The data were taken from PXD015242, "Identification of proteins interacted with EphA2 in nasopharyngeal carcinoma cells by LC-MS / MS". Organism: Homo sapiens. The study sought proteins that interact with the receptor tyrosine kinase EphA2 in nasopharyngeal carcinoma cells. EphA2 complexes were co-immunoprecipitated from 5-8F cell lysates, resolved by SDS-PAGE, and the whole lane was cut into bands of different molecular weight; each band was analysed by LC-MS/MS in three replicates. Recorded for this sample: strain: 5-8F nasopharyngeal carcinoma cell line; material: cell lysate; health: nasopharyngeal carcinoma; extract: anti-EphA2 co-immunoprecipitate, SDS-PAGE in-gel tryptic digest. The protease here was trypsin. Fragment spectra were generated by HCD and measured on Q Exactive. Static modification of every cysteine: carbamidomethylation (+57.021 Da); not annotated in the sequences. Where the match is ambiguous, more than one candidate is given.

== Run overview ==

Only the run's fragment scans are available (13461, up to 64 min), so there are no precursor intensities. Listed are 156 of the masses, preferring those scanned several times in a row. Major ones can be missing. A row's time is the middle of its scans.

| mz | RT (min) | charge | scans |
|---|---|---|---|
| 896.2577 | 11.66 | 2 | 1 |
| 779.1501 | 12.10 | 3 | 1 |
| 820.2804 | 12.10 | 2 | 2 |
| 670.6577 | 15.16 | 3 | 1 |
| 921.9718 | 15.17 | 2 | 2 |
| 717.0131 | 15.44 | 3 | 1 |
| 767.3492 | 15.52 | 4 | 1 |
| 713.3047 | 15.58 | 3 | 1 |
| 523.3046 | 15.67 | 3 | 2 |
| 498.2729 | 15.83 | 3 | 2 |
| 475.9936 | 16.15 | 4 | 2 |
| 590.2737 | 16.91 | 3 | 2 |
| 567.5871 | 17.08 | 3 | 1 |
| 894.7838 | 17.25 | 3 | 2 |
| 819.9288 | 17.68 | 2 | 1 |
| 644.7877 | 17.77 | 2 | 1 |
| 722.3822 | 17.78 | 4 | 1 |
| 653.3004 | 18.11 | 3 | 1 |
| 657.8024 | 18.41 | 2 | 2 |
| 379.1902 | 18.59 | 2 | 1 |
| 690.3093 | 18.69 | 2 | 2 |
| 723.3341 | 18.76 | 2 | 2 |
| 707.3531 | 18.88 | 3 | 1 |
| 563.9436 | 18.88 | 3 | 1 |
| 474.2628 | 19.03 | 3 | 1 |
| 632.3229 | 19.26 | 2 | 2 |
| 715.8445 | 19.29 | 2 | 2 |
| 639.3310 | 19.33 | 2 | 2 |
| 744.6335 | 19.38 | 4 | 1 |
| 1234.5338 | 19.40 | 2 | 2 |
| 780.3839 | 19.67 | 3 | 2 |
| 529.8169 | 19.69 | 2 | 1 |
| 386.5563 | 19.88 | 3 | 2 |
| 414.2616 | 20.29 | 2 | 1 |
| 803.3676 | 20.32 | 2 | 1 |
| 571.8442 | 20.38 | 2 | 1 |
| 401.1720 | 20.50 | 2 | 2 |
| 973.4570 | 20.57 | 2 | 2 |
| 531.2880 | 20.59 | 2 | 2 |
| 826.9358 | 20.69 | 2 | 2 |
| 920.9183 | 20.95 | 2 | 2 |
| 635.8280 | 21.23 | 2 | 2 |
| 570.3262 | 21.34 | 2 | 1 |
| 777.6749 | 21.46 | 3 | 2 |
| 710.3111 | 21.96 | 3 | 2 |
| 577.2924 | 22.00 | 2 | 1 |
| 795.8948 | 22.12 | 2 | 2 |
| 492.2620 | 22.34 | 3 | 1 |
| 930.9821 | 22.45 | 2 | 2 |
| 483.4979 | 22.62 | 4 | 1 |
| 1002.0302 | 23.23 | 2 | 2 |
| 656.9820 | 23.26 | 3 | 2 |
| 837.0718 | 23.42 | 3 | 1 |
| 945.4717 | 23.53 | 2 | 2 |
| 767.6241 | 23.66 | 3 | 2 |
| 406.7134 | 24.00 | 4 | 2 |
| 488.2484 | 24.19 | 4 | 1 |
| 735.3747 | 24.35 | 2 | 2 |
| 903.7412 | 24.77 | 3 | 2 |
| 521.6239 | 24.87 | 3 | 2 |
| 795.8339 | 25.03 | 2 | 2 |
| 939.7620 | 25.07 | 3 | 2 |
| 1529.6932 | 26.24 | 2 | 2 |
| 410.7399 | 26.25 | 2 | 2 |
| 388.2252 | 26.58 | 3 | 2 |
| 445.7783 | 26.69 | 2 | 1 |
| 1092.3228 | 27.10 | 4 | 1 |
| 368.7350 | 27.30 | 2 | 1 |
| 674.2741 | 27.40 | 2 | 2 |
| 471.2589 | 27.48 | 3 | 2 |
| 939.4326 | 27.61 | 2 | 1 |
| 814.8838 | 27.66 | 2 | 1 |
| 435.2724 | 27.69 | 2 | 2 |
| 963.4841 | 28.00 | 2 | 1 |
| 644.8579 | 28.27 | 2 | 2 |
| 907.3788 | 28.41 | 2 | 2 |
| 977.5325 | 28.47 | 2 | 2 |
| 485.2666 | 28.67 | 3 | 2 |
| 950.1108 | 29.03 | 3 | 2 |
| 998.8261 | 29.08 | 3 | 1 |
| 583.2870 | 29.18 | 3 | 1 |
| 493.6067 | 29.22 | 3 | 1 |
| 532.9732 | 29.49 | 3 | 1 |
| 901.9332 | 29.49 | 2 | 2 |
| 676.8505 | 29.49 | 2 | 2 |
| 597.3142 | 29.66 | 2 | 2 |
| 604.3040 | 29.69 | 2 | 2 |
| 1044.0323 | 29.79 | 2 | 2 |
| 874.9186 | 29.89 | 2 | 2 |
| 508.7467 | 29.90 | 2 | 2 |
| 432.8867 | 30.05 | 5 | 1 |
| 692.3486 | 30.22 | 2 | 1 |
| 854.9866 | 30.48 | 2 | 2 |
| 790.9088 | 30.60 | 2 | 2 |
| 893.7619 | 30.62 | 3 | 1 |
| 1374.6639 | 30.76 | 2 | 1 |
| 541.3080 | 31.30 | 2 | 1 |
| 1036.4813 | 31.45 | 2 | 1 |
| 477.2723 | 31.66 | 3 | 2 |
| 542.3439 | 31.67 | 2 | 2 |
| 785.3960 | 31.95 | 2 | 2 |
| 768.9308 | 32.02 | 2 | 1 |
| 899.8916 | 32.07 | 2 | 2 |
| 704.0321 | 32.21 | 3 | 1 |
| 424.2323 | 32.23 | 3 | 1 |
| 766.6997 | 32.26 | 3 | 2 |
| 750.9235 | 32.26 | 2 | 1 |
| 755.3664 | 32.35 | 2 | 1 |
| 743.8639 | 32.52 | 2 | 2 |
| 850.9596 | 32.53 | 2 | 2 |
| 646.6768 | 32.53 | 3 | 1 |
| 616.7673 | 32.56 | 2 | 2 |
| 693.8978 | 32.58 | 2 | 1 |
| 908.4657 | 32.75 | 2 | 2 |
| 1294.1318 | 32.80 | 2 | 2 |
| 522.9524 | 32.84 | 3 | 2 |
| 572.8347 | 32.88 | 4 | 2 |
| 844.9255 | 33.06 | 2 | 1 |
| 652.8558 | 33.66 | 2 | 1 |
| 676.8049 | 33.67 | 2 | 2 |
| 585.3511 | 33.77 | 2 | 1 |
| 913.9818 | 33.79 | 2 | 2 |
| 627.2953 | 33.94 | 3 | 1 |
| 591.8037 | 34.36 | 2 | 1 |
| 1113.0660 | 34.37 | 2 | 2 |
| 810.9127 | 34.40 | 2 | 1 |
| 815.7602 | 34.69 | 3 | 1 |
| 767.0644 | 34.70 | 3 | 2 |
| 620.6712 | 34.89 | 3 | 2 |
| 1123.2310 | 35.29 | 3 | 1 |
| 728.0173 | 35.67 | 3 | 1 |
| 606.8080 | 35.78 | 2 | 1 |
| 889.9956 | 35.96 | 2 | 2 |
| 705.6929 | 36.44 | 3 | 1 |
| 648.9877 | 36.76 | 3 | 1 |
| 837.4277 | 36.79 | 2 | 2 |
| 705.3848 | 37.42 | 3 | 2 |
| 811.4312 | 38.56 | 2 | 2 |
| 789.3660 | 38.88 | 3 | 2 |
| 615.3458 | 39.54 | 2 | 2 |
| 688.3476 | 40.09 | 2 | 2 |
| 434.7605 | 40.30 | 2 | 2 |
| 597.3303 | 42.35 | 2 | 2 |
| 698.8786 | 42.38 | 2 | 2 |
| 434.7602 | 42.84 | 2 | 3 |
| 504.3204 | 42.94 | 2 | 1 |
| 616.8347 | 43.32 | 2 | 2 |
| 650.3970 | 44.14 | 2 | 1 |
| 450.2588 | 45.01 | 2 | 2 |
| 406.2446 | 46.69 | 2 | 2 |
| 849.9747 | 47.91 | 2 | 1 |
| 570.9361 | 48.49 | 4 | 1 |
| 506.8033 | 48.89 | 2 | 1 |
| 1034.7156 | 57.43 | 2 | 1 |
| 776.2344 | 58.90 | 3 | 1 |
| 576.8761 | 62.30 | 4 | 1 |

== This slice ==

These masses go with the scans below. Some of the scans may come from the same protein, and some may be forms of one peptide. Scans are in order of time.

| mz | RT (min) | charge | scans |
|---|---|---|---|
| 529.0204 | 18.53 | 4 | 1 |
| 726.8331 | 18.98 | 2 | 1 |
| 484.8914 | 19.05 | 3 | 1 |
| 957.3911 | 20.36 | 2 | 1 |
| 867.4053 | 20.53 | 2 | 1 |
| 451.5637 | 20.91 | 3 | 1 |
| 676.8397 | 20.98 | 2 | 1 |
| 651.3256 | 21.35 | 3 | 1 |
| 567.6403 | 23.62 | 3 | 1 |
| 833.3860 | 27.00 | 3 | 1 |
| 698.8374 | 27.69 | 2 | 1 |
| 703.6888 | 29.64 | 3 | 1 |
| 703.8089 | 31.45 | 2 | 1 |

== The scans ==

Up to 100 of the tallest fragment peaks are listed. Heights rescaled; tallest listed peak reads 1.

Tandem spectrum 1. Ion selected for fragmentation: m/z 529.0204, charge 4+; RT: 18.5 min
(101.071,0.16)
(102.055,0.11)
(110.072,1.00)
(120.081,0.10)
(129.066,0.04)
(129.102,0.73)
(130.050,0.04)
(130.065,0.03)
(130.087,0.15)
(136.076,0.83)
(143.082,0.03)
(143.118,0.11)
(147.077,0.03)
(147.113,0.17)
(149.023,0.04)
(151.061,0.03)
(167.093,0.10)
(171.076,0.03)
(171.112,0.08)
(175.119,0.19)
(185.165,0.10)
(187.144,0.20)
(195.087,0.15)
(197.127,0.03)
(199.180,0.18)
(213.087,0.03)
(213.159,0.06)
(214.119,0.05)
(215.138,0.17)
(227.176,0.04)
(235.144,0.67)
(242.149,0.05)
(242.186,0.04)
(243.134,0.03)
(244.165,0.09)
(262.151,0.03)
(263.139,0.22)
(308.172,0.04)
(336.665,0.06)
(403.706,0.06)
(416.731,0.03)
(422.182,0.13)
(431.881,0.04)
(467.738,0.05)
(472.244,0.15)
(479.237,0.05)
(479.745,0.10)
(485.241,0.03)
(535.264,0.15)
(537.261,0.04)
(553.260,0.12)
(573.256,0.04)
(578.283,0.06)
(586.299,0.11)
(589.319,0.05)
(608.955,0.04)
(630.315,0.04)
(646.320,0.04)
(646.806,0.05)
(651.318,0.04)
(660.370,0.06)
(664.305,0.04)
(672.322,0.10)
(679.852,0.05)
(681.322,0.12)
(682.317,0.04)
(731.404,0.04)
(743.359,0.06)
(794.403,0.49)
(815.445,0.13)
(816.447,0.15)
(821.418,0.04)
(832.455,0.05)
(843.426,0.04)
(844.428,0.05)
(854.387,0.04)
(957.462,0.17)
Match: HGLQGASLGHAAAAQAHLSCR, 0.99
Explained peaks: 175.119 -> y1; 422.182 -> y3; 535.264 -> y4; 672.322 -> y5; 336.665 -> y5^2; 743.359 -> y6; 578.283 -> y11^2; 646.806 -> y12^2; 195.087 -> b2; 308.172 -> b3; 651.318 -> b7; 821.418 -> b9; 479.745 -> b10^2; 586.299 -> b13^2; 854.387 -> y7-NH3; 167.093 -> a2; 214.119 -> int AAA; 101.071 -> immonium Q; 110.072 -> immonium H

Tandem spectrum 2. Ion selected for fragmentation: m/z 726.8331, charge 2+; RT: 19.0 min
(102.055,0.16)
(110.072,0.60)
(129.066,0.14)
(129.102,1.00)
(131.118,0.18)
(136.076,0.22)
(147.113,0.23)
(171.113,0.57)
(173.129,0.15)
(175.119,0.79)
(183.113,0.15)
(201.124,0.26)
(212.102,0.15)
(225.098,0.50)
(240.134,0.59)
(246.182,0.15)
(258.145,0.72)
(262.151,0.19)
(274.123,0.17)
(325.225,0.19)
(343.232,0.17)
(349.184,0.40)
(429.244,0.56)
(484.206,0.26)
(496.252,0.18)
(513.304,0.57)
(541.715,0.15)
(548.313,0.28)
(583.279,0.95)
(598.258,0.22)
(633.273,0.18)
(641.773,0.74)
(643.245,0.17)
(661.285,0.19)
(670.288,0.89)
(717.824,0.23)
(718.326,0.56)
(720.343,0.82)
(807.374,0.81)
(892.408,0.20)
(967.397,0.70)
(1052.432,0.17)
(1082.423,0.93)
Match: LGSLDCSHSFSSR, 0.99
Explained peaks: 175.119 -> y1; 262.151 -> y2; 349.184 -> y3; 496.252 -> y4; 583.279 -> y5; 720.343 -> y6; 807.374 -> y7; 967.397 -> y8; 484.206 -> y8^2; 1082.423 -> y9; 541.715 -> y9^2; 598.258 -> y10^2; 641.773 -> y11^2; 670.288 -> y12^2; 171.113 -> b2; 258.145 -> b3; 633.273 -> y11-NH3^2; 661.285 -> y12-H2O^2; 240.134 -> b3-H2O; 717.824 -> prec-H2O^2; 718.326 -> prec-NH3^2; 173.129 -> int SL-CO; 183.113 -> int SL-H2O; 201.124 -> int SL; 225.098 -> int SH; 110.072 -> immonium H

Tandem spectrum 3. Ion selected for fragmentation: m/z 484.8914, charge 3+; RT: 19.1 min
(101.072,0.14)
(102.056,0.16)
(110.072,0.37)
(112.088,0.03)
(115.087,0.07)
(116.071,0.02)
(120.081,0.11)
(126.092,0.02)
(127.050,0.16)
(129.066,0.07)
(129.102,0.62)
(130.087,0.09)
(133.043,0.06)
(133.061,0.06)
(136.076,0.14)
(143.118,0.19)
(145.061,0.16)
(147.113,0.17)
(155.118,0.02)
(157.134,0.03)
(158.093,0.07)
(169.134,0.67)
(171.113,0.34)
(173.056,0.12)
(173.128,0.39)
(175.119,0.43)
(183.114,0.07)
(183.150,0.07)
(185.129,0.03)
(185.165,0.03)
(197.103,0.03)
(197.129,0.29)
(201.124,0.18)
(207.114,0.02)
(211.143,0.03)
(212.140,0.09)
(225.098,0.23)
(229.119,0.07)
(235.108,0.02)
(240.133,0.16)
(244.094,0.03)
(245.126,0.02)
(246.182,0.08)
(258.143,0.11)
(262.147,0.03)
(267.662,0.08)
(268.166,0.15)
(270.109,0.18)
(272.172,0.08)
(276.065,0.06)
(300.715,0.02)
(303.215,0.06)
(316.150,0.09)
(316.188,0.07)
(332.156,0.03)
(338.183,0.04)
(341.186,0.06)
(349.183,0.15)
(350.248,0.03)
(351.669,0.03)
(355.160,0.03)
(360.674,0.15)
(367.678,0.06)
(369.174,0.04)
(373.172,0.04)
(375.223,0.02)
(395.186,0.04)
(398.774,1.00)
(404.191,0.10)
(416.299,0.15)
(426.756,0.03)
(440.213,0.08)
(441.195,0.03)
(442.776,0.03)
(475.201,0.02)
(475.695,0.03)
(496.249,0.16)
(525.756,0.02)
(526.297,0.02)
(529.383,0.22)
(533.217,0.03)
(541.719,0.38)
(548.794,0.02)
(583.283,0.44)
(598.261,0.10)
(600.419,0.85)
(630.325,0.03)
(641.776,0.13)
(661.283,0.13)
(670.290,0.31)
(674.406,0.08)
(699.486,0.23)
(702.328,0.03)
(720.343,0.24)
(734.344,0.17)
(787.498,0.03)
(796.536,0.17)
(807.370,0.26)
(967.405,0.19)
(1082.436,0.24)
Same neutral mass as scan 2, at another charge and at about the same time. Shared peaks include that scan's y6, y7, y8, y9, y9^2, y10^2, y11^2 and y12^2.
Match: LGSLDCSHSFSSR, 0.99
Explained peaks: 175.119 -> y1; 262.147 -> y2; 349.183 -> y3; 496.249 -> y4; 583.283 -> y5; 720.343 -> y6; 360.674 -> y6^2; 807.370 -> y7; 404.191 -> y7^2; 967.405 -> y8; 1082.436 -> y9; 541.719 -> y9^2; 598.261 -> y10^2; 641.776 -> y11^2; 670.290 -> y12^2; 171.113 -> b2; 258.143 -> b3; 158.093 -> y1-NH3; 245.126 -> y2-NH3; 332.156 -> y3-NH3; 702.328 -> y6-H2O; 351.669 -> y6-H2O^2; 395.186 -> y7-H2O^2; 475.201 -> y8-H2O^2; 475.695 -> y8-NH3^2; 661.283 -> y12-H2O^2; 240.133 -> b3-H2O; 143.118 -> a2; 316.150 -> int SLD; 373.172 -> int GSLD; 110.072 -> immonium H; 112.088 -> immonium R-NH3; 120.081 -> immonium F; 133.043 -> immonium C(cam)

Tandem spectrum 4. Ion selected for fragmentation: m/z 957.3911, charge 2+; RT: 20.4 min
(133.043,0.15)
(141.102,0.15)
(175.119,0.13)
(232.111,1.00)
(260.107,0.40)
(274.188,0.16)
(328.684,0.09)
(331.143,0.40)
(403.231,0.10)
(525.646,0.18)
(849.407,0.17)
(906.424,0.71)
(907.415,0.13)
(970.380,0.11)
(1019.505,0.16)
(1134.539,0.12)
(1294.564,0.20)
Match: CVACECDLGGSSSGAEVR, 0.99
Explained peaks: 175.119 -> y1; 274.188 -> y2; 403.231 -> y3; 849.407 -> y9; 906.424 -> y10; 1019.505 -> y11; 1134.539 -> y12; 1294.564 -> y13; 260.107 -> b2; 331.143 -> b3; 133.043 -> a1; 232.111 -> a2

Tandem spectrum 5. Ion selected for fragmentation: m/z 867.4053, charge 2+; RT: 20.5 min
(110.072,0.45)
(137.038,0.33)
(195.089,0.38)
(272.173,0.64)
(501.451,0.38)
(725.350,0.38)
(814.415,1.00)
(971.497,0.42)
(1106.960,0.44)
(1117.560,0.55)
Match: NGNPSM[Oxidation]FGVGNTAAQPR, 0.60; else none of these, 0.40
Explained peaks: 272.173 -> y2; 814.415 -> y8; 1117.560 -> y11

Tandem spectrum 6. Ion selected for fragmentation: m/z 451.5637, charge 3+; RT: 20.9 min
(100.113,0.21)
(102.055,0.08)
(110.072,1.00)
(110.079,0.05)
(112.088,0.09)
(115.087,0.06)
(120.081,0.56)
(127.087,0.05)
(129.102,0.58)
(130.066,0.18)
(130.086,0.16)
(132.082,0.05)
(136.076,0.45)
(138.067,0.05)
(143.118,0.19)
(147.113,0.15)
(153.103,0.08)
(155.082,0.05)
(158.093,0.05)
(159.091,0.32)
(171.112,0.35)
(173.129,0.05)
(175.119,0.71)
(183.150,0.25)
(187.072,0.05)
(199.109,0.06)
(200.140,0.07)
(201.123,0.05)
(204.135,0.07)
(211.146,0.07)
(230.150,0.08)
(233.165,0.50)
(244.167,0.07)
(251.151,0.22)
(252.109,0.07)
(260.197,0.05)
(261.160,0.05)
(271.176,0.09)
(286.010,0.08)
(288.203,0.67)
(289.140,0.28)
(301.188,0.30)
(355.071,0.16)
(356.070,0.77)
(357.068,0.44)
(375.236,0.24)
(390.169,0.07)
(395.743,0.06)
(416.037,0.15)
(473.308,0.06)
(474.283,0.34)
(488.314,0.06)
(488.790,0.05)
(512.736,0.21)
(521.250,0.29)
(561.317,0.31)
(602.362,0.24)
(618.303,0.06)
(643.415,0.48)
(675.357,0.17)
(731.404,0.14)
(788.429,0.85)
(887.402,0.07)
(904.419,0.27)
Match: TPLHNDNSWIR, 0.99
Explained peaks: 175.119 -> y1; 288.203 -> y2; 474.283 -> y3; 561.317 -> y4; 675.357 -> y5; 904.419 -> y7; 521.250 -> y8^2; 199.109 -> b2; 158.093 -> y1-NH3; 271.176 -> y2-NH3; 887.402 -> y7-NH3; 512.736 -> y8-NH3^2; 171.112 -> a2; 110.072 -> immonium H; 112.088 -> immonium R-NH3; 159.091 -> immonium W

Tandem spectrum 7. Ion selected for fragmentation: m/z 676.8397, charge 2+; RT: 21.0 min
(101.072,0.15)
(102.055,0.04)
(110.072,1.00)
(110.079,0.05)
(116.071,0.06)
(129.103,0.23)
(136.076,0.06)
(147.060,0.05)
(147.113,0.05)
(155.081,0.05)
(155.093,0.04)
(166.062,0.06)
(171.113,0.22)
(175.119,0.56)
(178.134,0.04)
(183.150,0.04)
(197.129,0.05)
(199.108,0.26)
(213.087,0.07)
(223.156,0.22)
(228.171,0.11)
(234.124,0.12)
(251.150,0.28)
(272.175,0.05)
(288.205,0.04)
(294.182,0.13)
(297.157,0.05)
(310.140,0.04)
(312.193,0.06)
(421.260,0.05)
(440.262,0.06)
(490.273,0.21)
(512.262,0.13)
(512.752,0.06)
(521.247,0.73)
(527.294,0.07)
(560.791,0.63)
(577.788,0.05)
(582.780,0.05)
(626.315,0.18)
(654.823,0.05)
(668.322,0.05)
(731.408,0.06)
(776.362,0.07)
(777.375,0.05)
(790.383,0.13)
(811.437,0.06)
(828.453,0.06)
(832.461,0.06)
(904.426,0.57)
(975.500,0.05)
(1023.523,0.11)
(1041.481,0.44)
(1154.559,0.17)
The same neutral mass as scan 6, at another charge and at about the same time. Shared peaks include scan 6's b2, y1, y2, y7 and y8^2.
Match: TPLHNDNSWIR, 0.99
Explained peaks: 175.119 -> y1; 288.205 -> y2; 790.383 -> y6; 904.426 -> y7; 1041.481 -> y8; 521.247 -> y8^2; 1154.559 -> y9; 577.788 -> y9^2; 626.315 -> y10^2; 199.108 -> b2; 312.193 -> b3; 294.182 -> b3-H2O; 171.113 -> a2; 668.322 -> prec-NH3^2; 223.156 -> int LH-CO; 251.150 -> int LH; 110.072 -> immonium H

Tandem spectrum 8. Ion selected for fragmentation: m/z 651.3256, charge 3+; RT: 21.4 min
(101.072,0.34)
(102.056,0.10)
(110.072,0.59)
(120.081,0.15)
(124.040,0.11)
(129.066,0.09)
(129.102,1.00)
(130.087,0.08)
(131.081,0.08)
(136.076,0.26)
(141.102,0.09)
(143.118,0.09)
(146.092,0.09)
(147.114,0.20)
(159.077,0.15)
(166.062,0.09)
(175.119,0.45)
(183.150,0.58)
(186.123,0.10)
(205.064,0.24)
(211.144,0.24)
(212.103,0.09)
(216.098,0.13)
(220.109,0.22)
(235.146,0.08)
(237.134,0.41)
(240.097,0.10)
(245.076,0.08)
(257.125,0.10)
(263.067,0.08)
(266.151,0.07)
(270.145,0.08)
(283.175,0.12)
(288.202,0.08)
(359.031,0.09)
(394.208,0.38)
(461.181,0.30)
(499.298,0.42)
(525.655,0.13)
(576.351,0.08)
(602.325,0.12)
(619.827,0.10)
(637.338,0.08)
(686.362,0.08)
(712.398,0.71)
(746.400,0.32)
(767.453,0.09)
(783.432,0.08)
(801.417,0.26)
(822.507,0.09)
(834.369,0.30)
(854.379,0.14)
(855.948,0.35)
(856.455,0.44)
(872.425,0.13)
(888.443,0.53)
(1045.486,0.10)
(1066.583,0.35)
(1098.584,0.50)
Match: GM[Oxidation]QQPPAQPLSSSQPNLR, 0.90
Explained peaks: 175.119 -> y1; 288.202 -> y2; 499.298 -> y4; 801.417 -> y7; 888.443 -> y8; 1098.584 -> y10; 746.400 -> y14^2; 205.064 -> b2; 461.181 -> b4; 854.379 -> b8; 266.151 -> int PPA; 394.208 -> int QPPA; 101.072 -> immonium Q

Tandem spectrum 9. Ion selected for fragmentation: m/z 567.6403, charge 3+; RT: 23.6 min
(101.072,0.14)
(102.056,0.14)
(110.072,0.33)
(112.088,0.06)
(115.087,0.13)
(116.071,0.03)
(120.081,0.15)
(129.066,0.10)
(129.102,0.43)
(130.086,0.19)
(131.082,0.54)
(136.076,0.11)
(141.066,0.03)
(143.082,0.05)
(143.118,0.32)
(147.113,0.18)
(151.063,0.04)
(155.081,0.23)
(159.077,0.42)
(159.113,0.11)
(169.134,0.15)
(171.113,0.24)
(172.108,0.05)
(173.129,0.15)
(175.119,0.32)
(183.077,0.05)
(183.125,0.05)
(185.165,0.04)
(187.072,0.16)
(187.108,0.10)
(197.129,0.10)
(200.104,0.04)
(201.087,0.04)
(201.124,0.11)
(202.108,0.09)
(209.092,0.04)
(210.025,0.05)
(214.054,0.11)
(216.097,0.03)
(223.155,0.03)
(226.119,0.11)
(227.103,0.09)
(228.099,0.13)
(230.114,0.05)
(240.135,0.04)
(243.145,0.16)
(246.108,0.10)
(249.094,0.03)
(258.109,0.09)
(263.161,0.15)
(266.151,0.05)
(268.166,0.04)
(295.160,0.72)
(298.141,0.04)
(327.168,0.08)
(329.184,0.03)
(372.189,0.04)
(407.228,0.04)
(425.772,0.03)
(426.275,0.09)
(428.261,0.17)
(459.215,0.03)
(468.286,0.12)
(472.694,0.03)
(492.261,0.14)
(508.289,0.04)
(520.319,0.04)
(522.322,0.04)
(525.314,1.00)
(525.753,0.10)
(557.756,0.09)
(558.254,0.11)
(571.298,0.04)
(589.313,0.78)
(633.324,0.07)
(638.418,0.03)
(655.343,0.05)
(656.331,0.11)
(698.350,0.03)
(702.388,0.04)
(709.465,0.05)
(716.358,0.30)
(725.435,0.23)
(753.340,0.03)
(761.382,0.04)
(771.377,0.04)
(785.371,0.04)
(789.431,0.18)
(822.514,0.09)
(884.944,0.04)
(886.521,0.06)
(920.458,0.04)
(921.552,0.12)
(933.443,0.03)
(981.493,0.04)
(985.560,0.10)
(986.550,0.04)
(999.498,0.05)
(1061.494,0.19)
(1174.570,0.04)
Match: SASVNKEPVSLPGIM[Oxidation]R, 0.99
Explained peaks: 175.119 -> y1; 492.261 -> y4; 589.313 -> y5; 295.160 -> y5^2; 702.388 -> y6; 789.431 -> y7; 985.560 -> y9; 159.077 -> b2; 246.108 -> b3; 459.215 -> b5; 716.358 -> b7; 428.261 -> y4-CH4SO; 525.314 -> y5-CH4SO; 263.161 -> y5-CH4SO^2; 725.435 -> y7-CH4SO; 921.552 -> y9-CH4SO; 141.066 -> b2-H2O; 228.099 -> b3-H2O; 327.168 -> b4-H2O; 698.350 -> b7-H2O; 981.493 -> b10-H2O; 131.082 -> a2; 268.166 -> int LPG; 372.189 -> int NKE; 102.056 -> immonium E; 112.088 -> immonium R-NH3

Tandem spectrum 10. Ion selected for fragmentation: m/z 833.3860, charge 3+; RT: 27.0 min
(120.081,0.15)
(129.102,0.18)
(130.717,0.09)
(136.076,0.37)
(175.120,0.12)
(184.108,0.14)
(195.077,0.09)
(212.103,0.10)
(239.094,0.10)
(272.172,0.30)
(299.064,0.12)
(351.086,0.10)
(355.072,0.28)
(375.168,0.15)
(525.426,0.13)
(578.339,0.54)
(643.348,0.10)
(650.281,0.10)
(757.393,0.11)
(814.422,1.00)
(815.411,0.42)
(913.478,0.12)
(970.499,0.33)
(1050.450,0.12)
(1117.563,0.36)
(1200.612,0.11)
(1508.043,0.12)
Match: NPYFDKNGNPSM[Oxidation]FGVGNTAAQPR, 0.90
Explained peaks: 175.120 -> y1; 272.172 -> y2; 643.348 -> y6; 757.393 -> y7; 814.422 -> y8; 913.478 -> y9; 970.499 -> y10; 1117.563 -> y11; 212.103 -> b2; 375.168 -> b3; 1050.450 -> b9; 1200.612 -> y12-CH4SO; 195.077 -> b2-NH3; 184.108 -> a2; 120.081 -> immonium F; 136.076 -> immonium Y

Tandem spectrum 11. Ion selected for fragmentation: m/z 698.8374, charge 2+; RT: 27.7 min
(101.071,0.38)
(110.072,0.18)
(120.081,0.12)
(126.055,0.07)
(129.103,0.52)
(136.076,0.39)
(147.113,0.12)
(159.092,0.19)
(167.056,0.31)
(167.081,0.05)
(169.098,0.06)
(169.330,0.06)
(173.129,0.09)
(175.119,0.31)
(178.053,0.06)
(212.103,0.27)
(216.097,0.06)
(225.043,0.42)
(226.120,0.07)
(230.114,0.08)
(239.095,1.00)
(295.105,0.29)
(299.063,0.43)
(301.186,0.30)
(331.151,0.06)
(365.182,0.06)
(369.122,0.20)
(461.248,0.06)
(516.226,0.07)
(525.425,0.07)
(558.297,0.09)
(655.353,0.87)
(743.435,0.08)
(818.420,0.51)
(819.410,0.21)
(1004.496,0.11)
Match: GTAYWYPPGSAAR, 0.99
Explained peaks: 175.119 -> y1; 461.248 -> y5; 558.297 -> y6; 655.353 -> y7; 818.420 -> y8; 1004.496 -> y9; 230.114 -> b3; 212.103 -> b3-H2O; 216.097 -> int GSA; 136.076 -> immonium Y; 159.092 -> immonium W

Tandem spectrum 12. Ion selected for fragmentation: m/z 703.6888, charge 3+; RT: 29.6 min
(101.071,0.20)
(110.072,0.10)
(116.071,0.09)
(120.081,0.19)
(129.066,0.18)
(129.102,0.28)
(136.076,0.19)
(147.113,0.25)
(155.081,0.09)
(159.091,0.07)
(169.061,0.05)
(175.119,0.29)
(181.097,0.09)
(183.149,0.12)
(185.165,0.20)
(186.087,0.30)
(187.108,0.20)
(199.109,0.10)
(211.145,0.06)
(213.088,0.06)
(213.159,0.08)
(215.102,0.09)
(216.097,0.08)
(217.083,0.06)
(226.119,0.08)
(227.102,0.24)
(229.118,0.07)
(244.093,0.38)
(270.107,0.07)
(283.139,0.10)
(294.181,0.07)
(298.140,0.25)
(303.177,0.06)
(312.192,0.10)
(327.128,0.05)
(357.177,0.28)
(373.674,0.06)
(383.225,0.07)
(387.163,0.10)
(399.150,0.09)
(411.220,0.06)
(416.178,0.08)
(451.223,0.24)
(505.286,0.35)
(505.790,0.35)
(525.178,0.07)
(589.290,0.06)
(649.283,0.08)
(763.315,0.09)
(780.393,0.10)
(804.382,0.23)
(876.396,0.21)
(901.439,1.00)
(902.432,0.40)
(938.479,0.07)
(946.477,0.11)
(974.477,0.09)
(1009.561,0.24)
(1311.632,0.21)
Match: GADTAPTLAPEALPSQGEVER, 0.90
Explained peaks: 175.119 -> y1; 589.290 -> y5; 804.382 -> y7; 901.439 -> y8; 451.223 -> y8^2; 129.066 -> b2; 244.093 -> b3; 416.178 -> b5; 327.128 -> b4-H2O; 780.393 -> b9-H2O; 101.071 -> a2; 216.097 -> a3; 294.181 -> int PTL-H2O; 298.140 -> int APE; 312.192 -> int PTL

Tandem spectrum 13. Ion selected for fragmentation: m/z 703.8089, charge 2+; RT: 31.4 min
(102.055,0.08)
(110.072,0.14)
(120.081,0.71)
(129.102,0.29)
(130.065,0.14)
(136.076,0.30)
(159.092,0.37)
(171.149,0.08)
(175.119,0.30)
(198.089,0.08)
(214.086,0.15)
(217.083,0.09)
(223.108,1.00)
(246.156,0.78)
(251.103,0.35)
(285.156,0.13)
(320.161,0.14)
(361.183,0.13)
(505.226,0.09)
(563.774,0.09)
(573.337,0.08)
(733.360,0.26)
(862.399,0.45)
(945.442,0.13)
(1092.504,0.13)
Match: SYFM[Oxidation]ECLVDAR, 0.99
Explained peaks: 175.119 -> y1; 246.156 -> y2; 361.183 -> y3; 573.337 -> y5; 733.360 -> y6; 505.226 -> y8^2; 251.103 -> b2; 945.442 -> y8-CH4SO; 223.108 -> a2; 102.055 -> immonium E; 120.081 -> immonium F; 136.076 -> immonium Y

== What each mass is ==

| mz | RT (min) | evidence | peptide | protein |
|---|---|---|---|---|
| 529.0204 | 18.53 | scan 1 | HGLQGASLGHAAAAQAHLSCR | AHDC1 |
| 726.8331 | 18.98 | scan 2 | LGSLDCSHSFSSR | TNRC6A |
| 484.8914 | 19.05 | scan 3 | LGSLDCSHSFSSR | TNRC6A |
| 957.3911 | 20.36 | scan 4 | CVACECDLGGSSSGAEVR | LMO7 |
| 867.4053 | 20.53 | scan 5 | NGNPSM[Oxidation]FGVGNTAAQPR (uncertain) | TNRC6A, if the peptide is right |
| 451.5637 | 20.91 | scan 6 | TPLHNDNSWIR | LMO7 |
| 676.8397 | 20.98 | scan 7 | TPLHNDNSWIR | LMO7 |
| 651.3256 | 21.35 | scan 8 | GM[Oxidation]QQPPAQPLSSSQPNLR | TNRC6A |
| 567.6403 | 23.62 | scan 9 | SASVNKEPVSLPGIM[Oxidation]R | LMO7 |
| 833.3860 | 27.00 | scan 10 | NPYFDKNGNPSM[Oxidation]FGVGNTAAQPR | a variant or close relative of TNRC6A |
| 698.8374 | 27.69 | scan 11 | GTAYWYPPGSAAR | AHDC1 |
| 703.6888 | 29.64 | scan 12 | GADTAPTLAPEALPSQGEVER | PELP1 |
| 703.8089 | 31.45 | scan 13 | SYFM[Oxidation]ECLVDAR | PPFIA1 (or a close relative) |

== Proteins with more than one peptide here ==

- Scans 1 and 11: 2 peptides of Transcription factor Gibbin (AHDC1, Q5TGY3). These scans cover residues 1427-1447 and 1463-1475 of its 1603 residues.
- Scans 2, 3, 8 and 10: 3 peptides of Trinucleotide repeat-containing gene 6A protein (TNRC6A, Q8NDV7) or of its close relatives. Scan 5 may belong here too.
- Scans 4, 6, 7 and 9: 3 peptides of LIM domain only protein 7 (LMO7, Q8WWI1). These scans cover residues 1478-1488, 1491-1506 and 1643-1660 of its 1683 residues.